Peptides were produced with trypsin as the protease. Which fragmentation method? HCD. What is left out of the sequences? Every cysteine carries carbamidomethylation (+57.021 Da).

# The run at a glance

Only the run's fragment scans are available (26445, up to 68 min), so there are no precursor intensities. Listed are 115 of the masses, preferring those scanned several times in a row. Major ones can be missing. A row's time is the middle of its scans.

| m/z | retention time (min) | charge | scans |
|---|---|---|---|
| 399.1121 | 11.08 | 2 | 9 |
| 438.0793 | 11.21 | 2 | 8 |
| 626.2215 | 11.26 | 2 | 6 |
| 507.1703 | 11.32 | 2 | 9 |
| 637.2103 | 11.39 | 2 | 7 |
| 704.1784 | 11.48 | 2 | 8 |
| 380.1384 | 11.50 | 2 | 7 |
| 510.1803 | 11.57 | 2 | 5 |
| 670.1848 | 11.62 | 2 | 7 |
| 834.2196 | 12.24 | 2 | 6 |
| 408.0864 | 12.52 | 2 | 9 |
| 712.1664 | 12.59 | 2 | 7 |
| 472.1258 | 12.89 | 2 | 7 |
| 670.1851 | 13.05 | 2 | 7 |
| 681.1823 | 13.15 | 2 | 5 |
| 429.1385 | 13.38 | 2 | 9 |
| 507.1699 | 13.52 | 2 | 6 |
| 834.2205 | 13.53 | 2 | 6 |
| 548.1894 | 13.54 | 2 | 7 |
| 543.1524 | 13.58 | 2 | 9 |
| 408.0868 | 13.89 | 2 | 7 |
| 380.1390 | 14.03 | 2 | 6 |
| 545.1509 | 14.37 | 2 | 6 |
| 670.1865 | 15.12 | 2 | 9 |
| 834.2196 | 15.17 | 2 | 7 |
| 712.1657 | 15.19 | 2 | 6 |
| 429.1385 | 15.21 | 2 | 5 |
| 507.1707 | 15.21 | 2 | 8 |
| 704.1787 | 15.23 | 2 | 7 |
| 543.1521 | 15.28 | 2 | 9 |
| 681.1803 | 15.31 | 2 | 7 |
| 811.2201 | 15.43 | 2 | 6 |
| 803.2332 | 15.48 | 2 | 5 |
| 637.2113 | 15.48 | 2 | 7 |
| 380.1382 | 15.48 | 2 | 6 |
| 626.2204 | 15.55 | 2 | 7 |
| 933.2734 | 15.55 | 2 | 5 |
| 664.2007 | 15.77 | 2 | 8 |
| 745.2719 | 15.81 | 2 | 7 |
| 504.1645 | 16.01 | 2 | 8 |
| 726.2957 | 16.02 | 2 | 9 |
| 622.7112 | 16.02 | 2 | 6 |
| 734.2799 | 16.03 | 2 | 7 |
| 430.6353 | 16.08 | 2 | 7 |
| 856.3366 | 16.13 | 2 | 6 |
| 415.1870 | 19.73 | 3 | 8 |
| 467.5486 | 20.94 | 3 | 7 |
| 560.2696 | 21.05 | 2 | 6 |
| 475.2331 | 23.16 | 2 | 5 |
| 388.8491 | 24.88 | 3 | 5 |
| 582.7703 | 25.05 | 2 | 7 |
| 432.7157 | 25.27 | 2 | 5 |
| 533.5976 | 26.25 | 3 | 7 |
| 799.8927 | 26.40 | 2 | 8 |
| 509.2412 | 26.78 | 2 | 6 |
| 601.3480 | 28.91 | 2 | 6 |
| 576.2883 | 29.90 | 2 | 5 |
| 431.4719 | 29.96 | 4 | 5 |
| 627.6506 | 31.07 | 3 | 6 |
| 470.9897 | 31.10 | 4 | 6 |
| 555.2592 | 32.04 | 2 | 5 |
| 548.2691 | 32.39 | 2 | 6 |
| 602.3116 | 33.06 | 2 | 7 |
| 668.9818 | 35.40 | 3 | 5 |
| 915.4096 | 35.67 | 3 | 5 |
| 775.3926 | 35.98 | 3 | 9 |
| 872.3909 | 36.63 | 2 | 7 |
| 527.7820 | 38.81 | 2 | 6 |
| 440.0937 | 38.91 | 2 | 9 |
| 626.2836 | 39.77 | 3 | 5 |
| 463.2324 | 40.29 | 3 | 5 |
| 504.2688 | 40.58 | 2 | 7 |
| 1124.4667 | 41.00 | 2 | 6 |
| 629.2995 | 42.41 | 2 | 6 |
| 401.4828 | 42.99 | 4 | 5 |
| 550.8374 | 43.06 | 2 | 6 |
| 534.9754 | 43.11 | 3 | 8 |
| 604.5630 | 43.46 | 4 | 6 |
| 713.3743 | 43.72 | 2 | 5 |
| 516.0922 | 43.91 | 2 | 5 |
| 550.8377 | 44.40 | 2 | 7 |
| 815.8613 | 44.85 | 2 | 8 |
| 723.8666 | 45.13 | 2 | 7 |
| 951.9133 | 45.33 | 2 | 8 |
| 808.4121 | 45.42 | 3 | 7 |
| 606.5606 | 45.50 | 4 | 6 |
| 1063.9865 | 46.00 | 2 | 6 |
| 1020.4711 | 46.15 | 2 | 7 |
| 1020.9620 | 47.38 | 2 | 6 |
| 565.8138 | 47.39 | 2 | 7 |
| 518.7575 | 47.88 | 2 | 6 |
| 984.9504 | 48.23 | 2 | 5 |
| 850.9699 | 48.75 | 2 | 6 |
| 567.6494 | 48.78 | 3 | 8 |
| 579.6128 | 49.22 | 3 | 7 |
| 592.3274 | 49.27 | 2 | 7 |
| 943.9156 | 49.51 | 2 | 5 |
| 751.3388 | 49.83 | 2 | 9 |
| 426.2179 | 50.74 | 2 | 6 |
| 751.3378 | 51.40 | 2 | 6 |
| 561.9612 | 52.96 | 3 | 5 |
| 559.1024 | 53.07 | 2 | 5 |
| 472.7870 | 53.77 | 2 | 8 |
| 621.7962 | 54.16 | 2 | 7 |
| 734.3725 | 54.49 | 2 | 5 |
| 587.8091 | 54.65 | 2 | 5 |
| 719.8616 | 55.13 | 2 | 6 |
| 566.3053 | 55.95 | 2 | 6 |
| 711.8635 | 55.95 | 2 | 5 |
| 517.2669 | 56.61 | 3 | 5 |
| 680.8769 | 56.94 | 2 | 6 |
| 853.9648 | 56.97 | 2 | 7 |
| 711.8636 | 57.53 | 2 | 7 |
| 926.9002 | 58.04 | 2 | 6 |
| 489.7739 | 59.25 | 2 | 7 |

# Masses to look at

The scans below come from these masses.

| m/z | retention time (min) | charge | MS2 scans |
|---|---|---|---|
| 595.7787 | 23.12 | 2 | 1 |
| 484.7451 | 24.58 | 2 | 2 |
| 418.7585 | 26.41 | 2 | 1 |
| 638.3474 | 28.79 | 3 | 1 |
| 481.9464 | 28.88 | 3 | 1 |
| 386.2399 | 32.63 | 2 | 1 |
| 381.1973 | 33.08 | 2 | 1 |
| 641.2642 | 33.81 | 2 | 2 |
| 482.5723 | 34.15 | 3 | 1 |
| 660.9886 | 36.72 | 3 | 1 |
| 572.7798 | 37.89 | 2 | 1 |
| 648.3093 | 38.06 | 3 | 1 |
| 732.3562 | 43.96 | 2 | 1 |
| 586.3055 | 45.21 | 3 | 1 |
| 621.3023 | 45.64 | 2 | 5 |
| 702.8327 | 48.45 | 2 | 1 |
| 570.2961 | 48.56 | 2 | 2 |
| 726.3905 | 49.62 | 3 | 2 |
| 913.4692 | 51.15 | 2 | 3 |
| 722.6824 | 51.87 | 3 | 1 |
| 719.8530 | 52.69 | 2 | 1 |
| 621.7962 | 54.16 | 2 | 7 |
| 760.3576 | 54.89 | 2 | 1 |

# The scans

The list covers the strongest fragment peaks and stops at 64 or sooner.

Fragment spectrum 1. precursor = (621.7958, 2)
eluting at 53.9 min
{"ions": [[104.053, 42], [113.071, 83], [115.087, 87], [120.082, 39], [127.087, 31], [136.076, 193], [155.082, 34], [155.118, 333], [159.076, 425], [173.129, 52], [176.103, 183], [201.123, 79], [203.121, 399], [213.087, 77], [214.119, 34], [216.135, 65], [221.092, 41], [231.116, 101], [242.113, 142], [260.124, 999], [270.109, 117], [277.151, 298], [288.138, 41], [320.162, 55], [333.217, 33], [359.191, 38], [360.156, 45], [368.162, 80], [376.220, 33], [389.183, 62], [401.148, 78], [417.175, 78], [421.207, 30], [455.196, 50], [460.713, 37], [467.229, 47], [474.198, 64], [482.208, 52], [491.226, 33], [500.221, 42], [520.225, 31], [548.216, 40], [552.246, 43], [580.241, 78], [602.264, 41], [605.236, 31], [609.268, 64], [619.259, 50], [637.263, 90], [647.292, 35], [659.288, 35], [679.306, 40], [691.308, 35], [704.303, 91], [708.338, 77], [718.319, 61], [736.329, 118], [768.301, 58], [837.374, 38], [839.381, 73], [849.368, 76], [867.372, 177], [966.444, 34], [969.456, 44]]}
Match: VMGPDFGYVTR[Deamidated]
Chance of being right: 90%
Interpreted peaks: 176.103 [y1]; 277.151 [y2]; 376.220 [y3]; 231.116 [b2]; 288.138 [b3]; 500.221 [b5]; 647.292 [b6]; 704.303 [b7]; 867.372 [b8]; 966.444 [b9]; 159.076 [y1-NH3]; 260.124 [y2-NH3]; 359.191 [y3-NH3]; 482.208 [b5-H2O]; 849.368 [b8-H2O]; 203.121 [a2]; 839.381 [a8]; 127.087 [internal GP-CO]; 155.082 [internal GP]; 173.129 [internal VT-CO]; 201.123 [internal VT]; 213.087 [internal PD]; 221.092 [internal GY]; 270.109 [internal GPD]; 320.162 [internal GYV]; 360.156 [internal PDF]; 368.162 [internal FGY]; 401.148 [internal MGPD]; 417.175 [internal GPDF]; 421.207 [internal GYVT]; 467.229 [internal FGYV]; 580.241 [internal PDFGY]; 679.306 [internal PDFGYV]; 104.053 [imm M]; 120.082 [imm F]; 136.076 [imm Y]

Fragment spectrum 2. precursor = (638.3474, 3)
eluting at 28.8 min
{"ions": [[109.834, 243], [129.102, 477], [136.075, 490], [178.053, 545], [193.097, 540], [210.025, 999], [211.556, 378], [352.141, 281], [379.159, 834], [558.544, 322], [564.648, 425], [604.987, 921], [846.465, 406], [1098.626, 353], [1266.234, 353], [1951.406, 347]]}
Match: none found

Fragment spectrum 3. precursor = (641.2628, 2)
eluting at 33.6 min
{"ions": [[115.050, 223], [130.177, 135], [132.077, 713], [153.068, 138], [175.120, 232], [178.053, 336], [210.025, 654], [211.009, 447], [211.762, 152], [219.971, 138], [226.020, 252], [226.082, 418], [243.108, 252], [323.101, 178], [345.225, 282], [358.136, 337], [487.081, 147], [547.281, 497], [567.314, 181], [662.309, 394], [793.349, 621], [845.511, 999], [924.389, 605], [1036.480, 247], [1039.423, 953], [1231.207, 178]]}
Match: NQDMMDSDVAR
Chance of being right: 99%
Interpreted peaks: 175.120 [y1]; 345.225 [y3]; 547.281 [y5]; 662.309 [y6]; 793.349 [y7]; 924.389 [y8]; 1039.423 [y9]; 243.108 [b2]; 358.136 [b3]; 226.082 [b2-NH3]

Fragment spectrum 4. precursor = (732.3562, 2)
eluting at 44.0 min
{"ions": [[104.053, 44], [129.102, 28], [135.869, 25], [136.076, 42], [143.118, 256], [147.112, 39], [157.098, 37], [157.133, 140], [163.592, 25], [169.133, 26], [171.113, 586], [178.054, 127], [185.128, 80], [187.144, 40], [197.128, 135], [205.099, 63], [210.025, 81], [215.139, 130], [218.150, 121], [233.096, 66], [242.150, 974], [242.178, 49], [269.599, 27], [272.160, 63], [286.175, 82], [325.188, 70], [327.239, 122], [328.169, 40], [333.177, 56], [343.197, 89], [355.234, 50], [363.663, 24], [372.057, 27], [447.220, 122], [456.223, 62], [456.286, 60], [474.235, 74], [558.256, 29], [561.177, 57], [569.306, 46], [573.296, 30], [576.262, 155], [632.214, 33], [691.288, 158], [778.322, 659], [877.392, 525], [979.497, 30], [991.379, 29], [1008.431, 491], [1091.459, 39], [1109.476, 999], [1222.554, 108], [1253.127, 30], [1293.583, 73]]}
Match: GLAITMVSDENDAK
Chance of being right: 99%
Interpreted peaks: 147.112 [y1]; 218.150 [y2]; 333.177 [y3]; 447.220 [y4]; 576.262 [y5]; 691.288 [y6]; 778.322 [y7]; 877.392 [y8]; 1008.431 [y9]; 1109.476 [y10]; 1222.554 [y11]; 171.113 [b2]; 242.150 [b3]; 355.234 [b4]; 456.286 [b5]; 129.102 [y1-H2O]; 558.256 [y5-H2O]; 1091.459 [y10-H2O]; 569.306 [b6-H2O]; 143.118 [a2]; 327.239 [a4]; 157.133 [internal LA-CO]; 185.128 [internal LA]; 187.144 [internal IT-CO]; 197.128 [internal IT-H2O]; 205.099 [internal TM-CO]; 215.139 [internal IT]; 233.096 [internal TM]; 286.175 [internal AIT]; 104.053 [imm M]

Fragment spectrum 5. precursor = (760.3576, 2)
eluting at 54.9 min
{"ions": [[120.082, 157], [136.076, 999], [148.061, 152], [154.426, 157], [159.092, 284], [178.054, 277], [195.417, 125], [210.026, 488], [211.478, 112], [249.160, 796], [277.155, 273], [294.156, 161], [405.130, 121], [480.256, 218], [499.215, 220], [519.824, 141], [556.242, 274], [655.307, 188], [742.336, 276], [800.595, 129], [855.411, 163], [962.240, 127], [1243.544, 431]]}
Match: LYSDWLSVGHVDE
Chance of being right: 99%
Interpreted peaks: 148.061 [y1]; 499.215 [y4]; 556.242 [y5]; 655.307 [y6]; 742.336 [y7]; 855.411 [y8]; 1243.544 [y11]; 277.155 [b2]; 249.160 [a2]; 294.156 [internal VGH]; 136.076 [imm Y]; 159.092 [imm W]

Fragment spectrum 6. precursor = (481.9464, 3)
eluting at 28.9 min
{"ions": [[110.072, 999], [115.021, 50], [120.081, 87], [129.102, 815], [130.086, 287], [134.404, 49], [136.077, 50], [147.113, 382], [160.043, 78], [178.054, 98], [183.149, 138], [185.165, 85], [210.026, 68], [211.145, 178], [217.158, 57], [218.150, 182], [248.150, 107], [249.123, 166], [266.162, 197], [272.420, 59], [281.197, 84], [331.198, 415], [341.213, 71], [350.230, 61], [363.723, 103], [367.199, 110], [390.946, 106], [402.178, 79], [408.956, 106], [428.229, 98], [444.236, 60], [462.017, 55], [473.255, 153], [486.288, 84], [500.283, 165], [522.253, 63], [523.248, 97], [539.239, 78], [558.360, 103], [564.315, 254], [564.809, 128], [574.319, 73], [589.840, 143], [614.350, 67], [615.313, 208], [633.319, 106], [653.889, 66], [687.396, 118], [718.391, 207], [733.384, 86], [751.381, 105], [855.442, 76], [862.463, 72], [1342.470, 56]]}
Match: HKPLLHCIQVAK
Chance of being right: 99%
Interpreted peaks: 147.113 [y1]; 218.150 [y2]; 558.360 [y5]; 718.391 [y6]; 855.442 [y7]; 428.229 [y7(2+)]; 589.840 [y10(2+)]; 653.889 [y11(2+)]; 266.162 [b2]; 363.723 [b6(2+)]; 500.283 [b8(2+)]; 564.315 [b9(2+)]; 129.102 [y1-H2O]; 130.086 [y1-NH3]; 248.150 [b2-H2O]; 183.149 [internal PL-CO]; 211.145 [internal PL]; 402.178 [internal CIQ]; 539.239 [internal HCIQ]; 110.072 [imm H]

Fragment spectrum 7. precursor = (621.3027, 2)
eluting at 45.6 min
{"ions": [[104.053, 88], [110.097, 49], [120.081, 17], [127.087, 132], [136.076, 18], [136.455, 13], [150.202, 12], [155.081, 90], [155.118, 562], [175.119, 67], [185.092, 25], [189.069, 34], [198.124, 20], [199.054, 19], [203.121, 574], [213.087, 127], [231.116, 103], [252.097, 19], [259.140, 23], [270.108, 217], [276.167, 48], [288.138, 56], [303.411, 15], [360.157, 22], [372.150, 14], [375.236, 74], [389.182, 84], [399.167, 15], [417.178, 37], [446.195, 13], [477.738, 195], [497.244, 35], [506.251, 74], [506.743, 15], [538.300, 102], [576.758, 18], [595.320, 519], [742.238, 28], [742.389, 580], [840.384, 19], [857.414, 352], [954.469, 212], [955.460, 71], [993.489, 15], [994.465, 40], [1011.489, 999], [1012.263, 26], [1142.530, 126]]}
Against scan 1, this peptide measures about 0.99 Da lighter. The peaks in common include that scan's b2 and b3. Shifted by that mass: scan 1's y1 to 175.119, y2 to 276.167, y3 to 375.236.
Match: VMGPDFGYVTR
Chance of being right: 99%
Interpreted peaks: 175.119 [y1]; 276.167 [y2]; 375.236 [y3]; 538.300 [y4]; 595.320 [y5]; 742.389 [y6]; 857.414 [y7]; 954.469 [y8]; 477.738 [y8(2+)]; 1011.489 [y9]; 506.251 [y9(2+)]; 1142.530 [y10]; 231.116 [b2]; 288.138 [b3]; 259.140 [y2-NH3]; 840.384 [y7-NH3]; 993.489 [y9-H2O]; 994.465 [y9-NH3]; 497.244 [y9-H2O(2+)]; 203.121 [a2]; 127.087 [internal GP-CO]; 155.081 [internal GP]; 185.092 [internal PD-CO]; 189.069 [internal MG]; 213.087 [internal PD]; 270.108 [internal GPD]; 360.157 [internal PDF]; 417.178 [internal GPDF]; 104.053 [imm M]; 120.081 [imm F]; 136.076 [imm Y]

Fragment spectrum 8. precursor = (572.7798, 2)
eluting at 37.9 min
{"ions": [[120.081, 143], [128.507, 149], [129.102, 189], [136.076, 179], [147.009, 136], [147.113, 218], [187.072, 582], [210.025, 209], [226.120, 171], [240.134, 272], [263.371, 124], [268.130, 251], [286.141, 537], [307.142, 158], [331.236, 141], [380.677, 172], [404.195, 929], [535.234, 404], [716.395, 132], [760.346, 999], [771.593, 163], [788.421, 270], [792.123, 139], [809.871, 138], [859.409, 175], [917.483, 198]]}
Match: EGVVPQMPCK
Chance of being right: 99%
Interpreted peaks: 147.113 [y1]; 307.142 [y2]; 404.195 [y3]; 535.234 [y4]; 760.346 [y6]; 380.677 [y6(2+)]; 859.409 [y7]; 187.072 [b2]; 286.141 [b3]; 129.102 [y1-H2O]; 268.130 [b3-H2O]; 226.120 [internal PQ]

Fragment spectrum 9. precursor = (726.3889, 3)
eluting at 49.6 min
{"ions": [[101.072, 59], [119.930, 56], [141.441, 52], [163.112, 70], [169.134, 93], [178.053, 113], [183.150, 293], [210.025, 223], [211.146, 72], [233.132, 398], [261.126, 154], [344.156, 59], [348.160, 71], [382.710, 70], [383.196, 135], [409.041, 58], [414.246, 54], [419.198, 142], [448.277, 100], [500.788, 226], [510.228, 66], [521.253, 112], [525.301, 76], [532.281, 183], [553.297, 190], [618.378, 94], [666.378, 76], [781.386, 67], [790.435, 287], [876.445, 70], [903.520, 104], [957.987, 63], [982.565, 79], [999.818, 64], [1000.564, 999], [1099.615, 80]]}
Match: M[Oxidation]ISAITNQTTVPIGDAVISTK as its M+1 isotope
Chance of being right: 98%
Interpreted peaks: 448.277 [y4]; 618.378 [y6]; 790.435 [y8]; 903.520 [y9]; 1000.564 [y10]; 500.788 [y10(2+)]; 1099.615 [y11]; 261.126 [b2]; 348.160 [b3]; 419.198 [b4]; 532.281 [b5]; 982.565 [y10-H2O]; 233.132 [a2]; 183.150 [internal PI-CO]; 211.146 [internal PI]; 344.156 [internal TNQ]; 383.196 [internal PIGD]; 553.297 [internal PIGDAV]; 101.072 [imm Q]

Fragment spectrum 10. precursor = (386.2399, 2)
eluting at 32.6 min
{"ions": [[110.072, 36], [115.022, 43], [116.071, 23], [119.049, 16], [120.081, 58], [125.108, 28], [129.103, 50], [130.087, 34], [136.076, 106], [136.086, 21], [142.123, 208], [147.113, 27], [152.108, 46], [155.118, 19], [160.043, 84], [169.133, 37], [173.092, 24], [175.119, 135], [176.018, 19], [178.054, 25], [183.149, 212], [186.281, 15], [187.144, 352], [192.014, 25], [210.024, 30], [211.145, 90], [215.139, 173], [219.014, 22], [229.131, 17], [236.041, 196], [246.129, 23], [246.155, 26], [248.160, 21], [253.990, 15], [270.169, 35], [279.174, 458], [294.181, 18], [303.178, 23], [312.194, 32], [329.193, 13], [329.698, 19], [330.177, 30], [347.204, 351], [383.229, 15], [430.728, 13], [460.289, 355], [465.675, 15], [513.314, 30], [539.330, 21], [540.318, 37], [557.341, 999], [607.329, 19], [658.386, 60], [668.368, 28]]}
Match: ITPLTAR
Chance of being right: 99%
Interpreted peaks: 175.119 [y1]; 246.155 [y2]; 347.204 [y3]; 460.289 [y4]; 557.341 [y5]; 279.174 [y5(2+)]; 658.386 [y6]; 329.698 [y6(2+)]; 215.139 [b2]; 312.194 [b3]; 229.131 [y2-NH3]; 329.193 [y3-H2O]; 330.177 [y3-NH3]; 539.330 [y5-H2O]; 540.318 [y5-NH3]; 270.169 [y5-H2O(2+)]; 294.181 [b3-H2O]; 187.144 [a2]; 173.092 [internal TA]; 183.149 [internal PL-CO]; 211.145 [internal PL]; 383.229 [internal PLTA]

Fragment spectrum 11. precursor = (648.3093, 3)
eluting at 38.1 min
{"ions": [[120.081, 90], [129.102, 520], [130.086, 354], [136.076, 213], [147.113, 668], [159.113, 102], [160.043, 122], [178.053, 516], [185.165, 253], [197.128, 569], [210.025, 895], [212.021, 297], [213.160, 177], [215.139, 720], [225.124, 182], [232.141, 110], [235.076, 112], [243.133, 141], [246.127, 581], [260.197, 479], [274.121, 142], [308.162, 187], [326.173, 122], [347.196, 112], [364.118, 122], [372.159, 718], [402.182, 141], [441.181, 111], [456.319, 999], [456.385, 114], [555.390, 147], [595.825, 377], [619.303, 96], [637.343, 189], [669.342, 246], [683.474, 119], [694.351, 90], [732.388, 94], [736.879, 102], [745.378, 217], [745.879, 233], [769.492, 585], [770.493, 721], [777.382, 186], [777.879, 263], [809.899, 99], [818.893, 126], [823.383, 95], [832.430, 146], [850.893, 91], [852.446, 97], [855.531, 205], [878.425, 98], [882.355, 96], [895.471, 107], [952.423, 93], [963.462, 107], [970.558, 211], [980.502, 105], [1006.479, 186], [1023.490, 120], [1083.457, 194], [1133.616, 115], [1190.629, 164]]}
Match: ELM[Oxidation]SEM[Oxidation]GYDGDKVPVIK
Chance of being right: 99%
Interpreted peaks: 147.113 [y1]; 260.197 [y2]; 456.319 [y4]; 555.390 [y5]; 683.474 [y6]; 855.531 [y8]; 970.558 [y9]; 1133.616 [y10]; 1190.629 [y11]; 595.825 [y11(2+)]; 669.342 [y12(2+)]; 777.382 [y14(2+)]; 850.893 [y15(2+)]; 243.133 [b2]; 129.102 [y1-H2O]; 130.086 [y1-NH3]; 637.343 [y12-CH4SO(2+)]; 745.378 [y14-CH4SO(2+)]; 225.124 [b2-H2O]; 326.173 [b3-CH4SO]; 372.159 [b3-H2O]; 215.139 [a2]; 364.118 [internal M[Oxidation]SE]; 136.076 [imm Y]; 745.879 [y14-CH4SO(2+) isotope]; 777.879 [y14(2+) isotope]

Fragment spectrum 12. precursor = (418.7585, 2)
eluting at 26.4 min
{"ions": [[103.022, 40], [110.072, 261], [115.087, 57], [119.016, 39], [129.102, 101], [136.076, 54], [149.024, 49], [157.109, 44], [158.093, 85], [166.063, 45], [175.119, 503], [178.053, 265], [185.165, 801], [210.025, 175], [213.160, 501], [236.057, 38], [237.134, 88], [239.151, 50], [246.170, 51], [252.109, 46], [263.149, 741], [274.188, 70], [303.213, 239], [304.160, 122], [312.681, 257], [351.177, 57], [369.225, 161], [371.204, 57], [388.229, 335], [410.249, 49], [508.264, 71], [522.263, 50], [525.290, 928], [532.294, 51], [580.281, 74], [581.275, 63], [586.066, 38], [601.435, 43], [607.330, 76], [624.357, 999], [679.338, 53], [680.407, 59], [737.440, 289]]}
Match: VLVHNVR
Chance of being right: 99%
Interpreted peaks: 175.119 [y1]; 274.188 [y2]; 388.229 [y3]; 525.290 [y4]; 263.149 [y4(2+)]; 624.357 [y5]; 312.681 [y5(2+)]; 737.440 [y6]; 369.225 [y6(2+)]; 213.160 [b2]; 157.109 [y1-H2O]; 158.093 [y1-NH3]; 371.204 [y3-NH3]; 508.264 [y4-NH3]; 607.330 [y5-NH3]; 185.165 [a2]; 410.249 [parent-NH3(2+)]; 237.134 [internal VH]; 252.109 [internal HN]; 351.177 [internal VHN]; 110.072 [imm H]

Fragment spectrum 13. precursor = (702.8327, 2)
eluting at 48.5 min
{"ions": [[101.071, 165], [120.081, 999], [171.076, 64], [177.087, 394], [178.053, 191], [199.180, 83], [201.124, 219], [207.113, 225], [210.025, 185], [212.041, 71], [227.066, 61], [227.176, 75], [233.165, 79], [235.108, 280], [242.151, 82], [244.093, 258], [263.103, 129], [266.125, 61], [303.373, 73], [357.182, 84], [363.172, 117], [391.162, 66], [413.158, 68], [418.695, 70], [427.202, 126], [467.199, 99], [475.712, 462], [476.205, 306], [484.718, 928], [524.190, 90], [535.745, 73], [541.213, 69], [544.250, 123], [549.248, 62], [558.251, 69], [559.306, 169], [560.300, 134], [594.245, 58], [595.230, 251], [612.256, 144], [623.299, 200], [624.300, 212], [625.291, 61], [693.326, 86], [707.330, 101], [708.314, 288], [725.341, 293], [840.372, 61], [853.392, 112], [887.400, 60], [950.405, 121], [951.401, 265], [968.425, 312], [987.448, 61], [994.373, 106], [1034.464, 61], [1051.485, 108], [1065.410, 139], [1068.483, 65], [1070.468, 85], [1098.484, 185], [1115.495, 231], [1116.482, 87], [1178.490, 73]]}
Match: QM[Oxidation]HQALQDFLSA
Chance of being right: 98%
Interpreted peaks: 177.087 [y2]; 413.158 [b3]; 541.213 [b4]; 612.256 [b5]; 725.341 [b6]; 363.172 [b6(2+)]; 853.392 [b7]; 427.202 [b7(2+)]; 968.425 [b8]; 484.718 [b8(2+)]; 1115.495 [b9]; 558.251 [b9(2+)]; 524.190 [b4-NH3]; 594.245 [b5-H2O]; 595.230 [b5-NH3]; 707.330 [b6-H2O]; 708.314 [b6-NH3]; 418.695 [b7-NH3(2+)]; 950.405 [b8-H2O]; 951.401 [b8-NH3]; 475.712 [b8-H2O(2+)]; 476.205 [b8-NH3(2+)]; 549.248 [b9-H2O(2+)]; 101.071 [a1]; 201.124 [internal LS]; 235.108 [internal DF-CO]; 242.151 [internal LQ]; 244.093 [internal QD]; 263.103 [internal DF]; 266.125 [internal HQ]; 391.162 [internal QDF]; 120.081 [imm F]

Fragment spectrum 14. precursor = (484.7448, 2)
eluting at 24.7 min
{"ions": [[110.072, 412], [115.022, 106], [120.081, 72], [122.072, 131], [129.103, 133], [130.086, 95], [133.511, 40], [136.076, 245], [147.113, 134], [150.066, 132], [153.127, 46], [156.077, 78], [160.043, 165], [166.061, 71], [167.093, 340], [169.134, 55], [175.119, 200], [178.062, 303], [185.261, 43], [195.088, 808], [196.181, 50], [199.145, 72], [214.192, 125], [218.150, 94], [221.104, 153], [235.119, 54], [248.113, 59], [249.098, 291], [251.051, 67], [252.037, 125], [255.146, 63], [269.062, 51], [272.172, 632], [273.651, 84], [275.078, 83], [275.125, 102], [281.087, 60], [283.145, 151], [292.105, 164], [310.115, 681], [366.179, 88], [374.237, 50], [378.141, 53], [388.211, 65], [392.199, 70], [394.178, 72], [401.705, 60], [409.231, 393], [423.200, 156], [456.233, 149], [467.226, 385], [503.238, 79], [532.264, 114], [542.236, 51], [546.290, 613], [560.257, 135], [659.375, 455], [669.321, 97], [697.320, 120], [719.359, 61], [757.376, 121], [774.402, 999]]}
Match: GHDIHHPR
Chance of being right: 99%
Interpreted peaks: 175.119 [y1]; 272.172 [y2]; 409.231 [y3]; 546.290 [y4]; 273.651 [y4(2+)]; 659.375 [y5]; 774.402 [y6]; 456.233 [y7(2+)]; 195.088 [b2]; 310.115 [b3]; 423.200 [b4]; 560.257 [b5]; 697.320 [b6]; 255.146 [y2-NH3]; 757.376 [y6-NH3]; 292.105 [b3-H2O]; 167.093 [a2]; 532.264 [a5]; 669.321 [a6]; 235.119 [internal HP]; 275.125 [internal HH]; 366.179 [internal HDI]; 388.211 [internal IHH]; 503.238 [internal HDIH]; 110.072 [imm H]

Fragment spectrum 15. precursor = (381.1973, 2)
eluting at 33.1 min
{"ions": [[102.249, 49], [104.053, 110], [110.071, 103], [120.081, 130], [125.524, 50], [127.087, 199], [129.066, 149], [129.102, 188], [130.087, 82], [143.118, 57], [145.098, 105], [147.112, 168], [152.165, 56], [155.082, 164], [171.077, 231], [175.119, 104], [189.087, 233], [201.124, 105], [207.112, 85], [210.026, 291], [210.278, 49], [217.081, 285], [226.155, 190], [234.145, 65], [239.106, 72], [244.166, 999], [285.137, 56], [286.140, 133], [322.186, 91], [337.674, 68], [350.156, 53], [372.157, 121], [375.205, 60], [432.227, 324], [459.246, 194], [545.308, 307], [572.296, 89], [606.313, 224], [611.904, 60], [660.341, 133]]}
Match: TDIGMPK
Chance of being right: 99%
Interpreted peaks: 147.112 [y1]; 244.166 [y2]; 375.205 [y3]; 432.227 [y4]; 545.308 [y5]; 660.341 [y6]; 217.081 [b2]; 129.102 [y1-H2O]; 130.087 [y1-NH3]; 226.155 [y2-H2O]; 189.087 [a2]; 286.140 [internal DIG]; 104.053 [imm M]

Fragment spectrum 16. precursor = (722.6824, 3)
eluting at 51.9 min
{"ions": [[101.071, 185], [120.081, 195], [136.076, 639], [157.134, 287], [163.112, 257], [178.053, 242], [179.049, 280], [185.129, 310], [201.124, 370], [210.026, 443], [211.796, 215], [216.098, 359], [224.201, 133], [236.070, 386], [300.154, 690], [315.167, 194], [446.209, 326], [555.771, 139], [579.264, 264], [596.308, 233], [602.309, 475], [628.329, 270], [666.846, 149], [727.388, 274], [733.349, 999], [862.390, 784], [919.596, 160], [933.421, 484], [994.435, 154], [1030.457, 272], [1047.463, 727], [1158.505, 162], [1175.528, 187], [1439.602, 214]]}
Match: IADISQVYTQNAEMRPLGC
Chance of being right: 99%
Interpreted peaks: 179.049 [y1]; 236.070 [y2]; 446.209 [y4]; 602.309 [y5]; 733.349 [y6]; 862.390 [y7]; 933.421 [y8]; 1047.463 [y9]; 1175.528 [y10]; 185.129 [b2]; 300.154 [b3]; 628.329 [b6]; 727.388 [b7]; 1030.457 [y9-NH3]; 1158.505 [y10-NH3]; 579.264 [y10-H2O(2+)]; 157.134 [a2]; 201.124 [internal IS]; 216.098 [internal SQ]; 315.167 [internal SQV]; 101.071 [imm Q]; 136.076 [imm Y]

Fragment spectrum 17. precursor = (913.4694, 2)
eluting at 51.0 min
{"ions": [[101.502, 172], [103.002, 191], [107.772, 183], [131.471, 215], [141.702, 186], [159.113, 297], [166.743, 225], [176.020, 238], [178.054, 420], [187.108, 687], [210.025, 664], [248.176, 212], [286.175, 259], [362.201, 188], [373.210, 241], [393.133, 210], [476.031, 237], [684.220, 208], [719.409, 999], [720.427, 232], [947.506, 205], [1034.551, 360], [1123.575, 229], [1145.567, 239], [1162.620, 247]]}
Match: SVVSYQQSDLPLFSQK
Chance of being right: 99%
Interpreted peaks: 362.201 [y3]; 719.409 [y6]; 947.506 [y8]; 1034.551 [y9]; 1162.620 [y10]; 187.108 [b2]; 286.175 [b3]; 373.210 [b4]; 1145.567 [y10-NH3]; 159.113 [a2]

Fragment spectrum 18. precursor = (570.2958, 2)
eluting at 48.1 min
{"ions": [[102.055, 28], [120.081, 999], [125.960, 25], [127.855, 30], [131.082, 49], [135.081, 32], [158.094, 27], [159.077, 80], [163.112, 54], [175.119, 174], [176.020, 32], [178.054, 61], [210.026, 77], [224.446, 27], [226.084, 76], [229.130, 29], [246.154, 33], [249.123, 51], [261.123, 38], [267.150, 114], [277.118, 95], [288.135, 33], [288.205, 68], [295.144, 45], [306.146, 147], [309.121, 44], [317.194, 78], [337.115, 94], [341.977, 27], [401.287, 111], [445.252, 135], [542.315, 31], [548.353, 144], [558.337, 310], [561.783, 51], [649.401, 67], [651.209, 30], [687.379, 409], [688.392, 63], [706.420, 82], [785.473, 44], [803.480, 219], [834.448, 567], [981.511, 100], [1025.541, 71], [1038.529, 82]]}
Match: TGFFELQAAR
Chance of being right: 99%
Interpreted peaks: 175.119 [y1]; 246.154 [y2]; 317.194 [y3]; 445.252 [y4]; 558.337 [y5]; 687.379 [y6]; 834.448 [y7]; 981.511 [y8]; 1038.529 [y9]; 159.077 [b2]; 306.146 [b3]; 158.094 [y1-NH3]; 229.130 [y2-NH3]; 288.135 [b3-H2O]; 131.082 [a2]; 561.783 [parent-NH3(2+)]; 249.123 [internal FE-CO]; 267.150 [internal FF-CO]; 277.118 [internal FE]; 295.144 [internal FF]; 102.055 [imm E]; 120.081 [imm F]

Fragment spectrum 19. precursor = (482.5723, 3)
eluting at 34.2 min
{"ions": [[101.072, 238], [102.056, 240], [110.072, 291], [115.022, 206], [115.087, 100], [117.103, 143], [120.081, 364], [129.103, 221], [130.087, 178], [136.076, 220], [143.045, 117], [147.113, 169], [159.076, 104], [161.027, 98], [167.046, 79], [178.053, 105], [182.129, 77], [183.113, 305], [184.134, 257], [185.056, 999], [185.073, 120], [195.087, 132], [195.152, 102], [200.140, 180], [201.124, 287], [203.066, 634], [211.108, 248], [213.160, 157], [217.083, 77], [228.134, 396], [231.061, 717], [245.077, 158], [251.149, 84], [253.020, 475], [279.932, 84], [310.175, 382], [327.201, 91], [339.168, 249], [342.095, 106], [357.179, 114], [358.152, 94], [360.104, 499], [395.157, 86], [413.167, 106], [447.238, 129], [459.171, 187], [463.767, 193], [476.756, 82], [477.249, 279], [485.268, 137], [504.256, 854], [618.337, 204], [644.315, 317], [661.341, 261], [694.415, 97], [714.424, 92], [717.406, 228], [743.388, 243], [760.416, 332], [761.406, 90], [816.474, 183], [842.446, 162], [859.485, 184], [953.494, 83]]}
Match: DDEVQVVR[Deamidated]GHYK
Chance of being right: 90%
Interpreted peaks: 147.113 [y1]; 310.175 [y2]; 447.238 [y3]; 504.256 [y4]; 661.341 [y5]; 760.416 [y6]; 859.485 [y7]; 231.061 [b2]; 360.104 [b3]; 459.171 [b4]; 129.103 [y1-H2O]; 130.087 [y1-NH3]; 644.315 [y5-NH3]; 743.388 [y6-NH3]; 842.446 [y7-NH3]; 342.095 [b3-H2O]; 203.066 [a2]; 195.087 [internal GH]; 200.140 [internal VQ-CO]; 217.083 [internal DE-CO]; 228.134 [internal VQ]; 245.077 [internal DE]; 327.201 [internal VQV]; 339.168 [internal EVQ-H2O]; 357.179 [internal EVQ]; 358.152 [internal GHY]; 101.072 [imm Q]; 102.056 [imm E]; 110.072 [imm H]; 136.076 [imm Y]

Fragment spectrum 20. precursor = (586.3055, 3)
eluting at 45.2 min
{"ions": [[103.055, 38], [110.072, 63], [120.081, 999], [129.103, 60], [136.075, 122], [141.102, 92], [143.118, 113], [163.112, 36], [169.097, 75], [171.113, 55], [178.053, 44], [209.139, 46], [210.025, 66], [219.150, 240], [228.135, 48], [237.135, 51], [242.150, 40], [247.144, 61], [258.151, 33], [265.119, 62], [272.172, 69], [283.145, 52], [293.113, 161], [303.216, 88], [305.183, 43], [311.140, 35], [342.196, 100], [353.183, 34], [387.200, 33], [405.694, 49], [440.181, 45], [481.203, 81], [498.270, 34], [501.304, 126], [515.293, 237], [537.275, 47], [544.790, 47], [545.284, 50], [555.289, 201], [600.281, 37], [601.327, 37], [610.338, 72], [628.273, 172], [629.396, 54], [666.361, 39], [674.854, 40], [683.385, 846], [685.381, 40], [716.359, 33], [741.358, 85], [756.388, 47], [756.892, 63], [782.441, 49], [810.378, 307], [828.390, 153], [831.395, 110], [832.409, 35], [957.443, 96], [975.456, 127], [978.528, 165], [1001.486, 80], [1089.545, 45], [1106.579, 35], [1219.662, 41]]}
Match: HVDEFLSFVPAPDRK
Chance of being right: 99%
Interpreted peaks: 303.216 [y2]; 515.293 [y4]; 258.151 [y4(2+)]; 683.385 [y6]; 342.196 [y6(2+)]; 237.135 [b2]; 481.203 [b4]; 628.273 [b5]; 741.358 [b6]; 828.390 [b7]; 975.456 [b8]; 129.103 [y1-H2O]; 498.270 [y4-NH3]; 666.361 [y6-NH3]; 810.378 [b7-H2O]; 405.694 [b7-H2O(2+)]; 957.443 [b8-H2O]; 209.139 [a2]; 600.281 [a5]; 141.102 [internal PA-CO]; 169.097 [internal PA]; 219.150 [internal FV-CO]; 247.144 [internal FV]; 537.275 [internal PAPDR]; 110.072 [imm H]; 120.081 [imm F]

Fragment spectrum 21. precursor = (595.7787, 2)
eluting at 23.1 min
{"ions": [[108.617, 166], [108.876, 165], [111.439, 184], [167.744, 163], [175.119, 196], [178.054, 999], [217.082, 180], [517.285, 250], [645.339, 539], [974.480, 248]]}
Match: SEGGGSAGAGGAR[Deamidated]R
Chance of being right: 40%
Runners-up: other - 60%
Interpreted peaks: 175.119 [y1]; 517.285 [y5]; 645.339 [y7]; 974.480 [y12]; 217.082 [b2]

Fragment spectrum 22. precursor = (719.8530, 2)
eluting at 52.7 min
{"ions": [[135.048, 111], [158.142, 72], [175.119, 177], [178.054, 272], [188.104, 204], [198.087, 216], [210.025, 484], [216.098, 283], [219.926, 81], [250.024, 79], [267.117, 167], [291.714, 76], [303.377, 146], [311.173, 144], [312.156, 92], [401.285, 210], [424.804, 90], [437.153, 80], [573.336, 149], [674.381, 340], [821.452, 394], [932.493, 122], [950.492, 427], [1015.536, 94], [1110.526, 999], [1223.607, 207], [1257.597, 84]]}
Match: NTLCEFTGDILR
Chance of being right: 99%
Interpreted peaks: 175.119 [y1]; 401.285 [y3]; 573.336 [y5]; 674.381 [y6]; 821.452 [y7]; 950.492 [y8]; 1110.526 [y9]; 1223.607 [y10]; 216.098 [b2]; 932.493 [y8-H2O]; 198.087 [b2-H2O]; 311.173 [b3-H2O]; 312.156 [b3-NH3]; 188.104 [a2]

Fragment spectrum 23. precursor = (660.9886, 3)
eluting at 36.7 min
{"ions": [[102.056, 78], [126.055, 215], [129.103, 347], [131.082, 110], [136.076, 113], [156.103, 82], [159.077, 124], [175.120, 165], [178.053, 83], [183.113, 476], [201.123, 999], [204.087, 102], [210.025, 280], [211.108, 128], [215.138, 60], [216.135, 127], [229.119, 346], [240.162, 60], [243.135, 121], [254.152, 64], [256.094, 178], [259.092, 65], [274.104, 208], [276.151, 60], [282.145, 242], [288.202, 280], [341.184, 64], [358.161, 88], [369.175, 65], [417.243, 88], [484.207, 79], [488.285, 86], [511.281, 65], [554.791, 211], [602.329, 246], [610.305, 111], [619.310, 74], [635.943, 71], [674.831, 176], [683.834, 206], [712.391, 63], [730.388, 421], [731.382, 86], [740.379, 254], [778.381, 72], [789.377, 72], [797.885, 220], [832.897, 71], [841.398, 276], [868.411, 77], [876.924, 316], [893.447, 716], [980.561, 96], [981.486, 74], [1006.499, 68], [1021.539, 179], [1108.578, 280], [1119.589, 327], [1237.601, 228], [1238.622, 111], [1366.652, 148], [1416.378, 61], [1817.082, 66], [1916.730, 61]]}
Match: EVASDLEESKYQNAELR
Chance of being right: 99%
Interpreted peaks: 175.120 [y1]; 288.202 [y2]; 417.243 [y3]; 488.285 [y4]; 602.329 [y5]; 730.388 [y6]; 893.447 [y7]; 1021.539 [y8]; 511.281 [y8(2+)]; 1108.578 [y9]; 554.791 [y9(2+)]; 1237.601 [y10]; 619.310 [y10(2+)]; 1366.652 [y11]; 683.834 [y11(2+)]; 740.379 [y12(2+)]; 797.885 [y13(2+)]; 841.398 [y14(2+)]; 876.924 [y15(2+)]; 229.119 [b2]; 610.305 [y10-H2O(2+)]; 674.831 [y11-H2O(2+)]; 731.382 [y12-H2O(2+)]; 789.377 [y13-NH3(2+)]; 832.897 [y14-NH3(2+)]; 868.411 [y15-NH3(2+)]; 211.108 [b2-H2O]; 282.145 [b3-H2O]; 369.175 [b4-H2O]; 484.207 [b5-H2O]; 102.056 [a1]; 201.123 [a2]; 131.082 [internal AS-CO]; 159.077 [internal AS]; 215.138 [internal LE-CO]; 216.135 [internal SK]; 243.135 [internal LE]; 256.094 [internal ASD-H2O]; 259.092 [internal EE]; 274.104 [internal ASD]; 358.161 [internal DLE]; 136.076 [imm Y]

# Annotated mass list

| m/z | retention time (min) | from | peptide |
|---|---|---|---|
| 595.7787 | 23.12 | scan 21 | SEGGGSAGAGGAR[Deamidated]R (only a guess) |
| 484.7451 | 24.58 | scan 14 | GHDIHHPR |
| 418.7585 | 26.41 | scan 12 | VLVHNVR |
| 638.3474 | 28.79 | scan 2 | not assigned |
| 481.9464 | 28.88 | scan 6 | HKPLLHCIQVAK |
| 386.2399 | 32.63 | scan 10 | ITPLTAR |
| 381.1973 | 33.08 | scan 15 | TDIGMPK |
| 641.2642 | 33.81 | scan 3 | NQDMMDSDVAR |
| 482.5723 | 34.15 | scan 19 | DDEVQVVR[Deamidated]GHYK |
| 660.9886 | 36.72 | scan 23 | EVASDLEESKYQNAELR |
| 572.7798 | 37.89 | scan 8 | EGVVPQMPCK |
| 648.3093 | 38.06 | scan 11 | ELM[Oxidation]SEM[Oxidation]GYDGDKVPVIK |
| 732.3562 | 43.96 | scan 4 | GLAITMVSDENDAK |
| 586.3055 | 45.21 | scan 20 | HVDEFLSFVPAPDRK |
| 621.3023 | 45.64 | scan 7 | VMGPDFGYVTR |
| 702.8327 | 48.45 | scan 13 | QM[Oxidation]HQALQDFLSA |
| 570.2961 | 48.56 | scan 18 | TGFFELQAAR |
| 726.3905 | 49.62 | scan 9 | M[Oxidation]ISAITNQTTVPIGDAVISTK as its M+1 isotope |
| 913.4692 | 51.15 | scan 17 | SVVSYQQSDLPLFSQK |
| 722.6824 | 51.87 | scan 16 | IADISQVYTQNAEMRPLGC |
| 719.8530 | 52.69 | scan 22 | NTLCEFTGDILR |
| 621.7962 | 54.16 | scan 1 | VMGPDFGYVTR[Deamidated] |
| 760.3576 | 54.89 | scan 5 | LYSDWLSVGHVDE |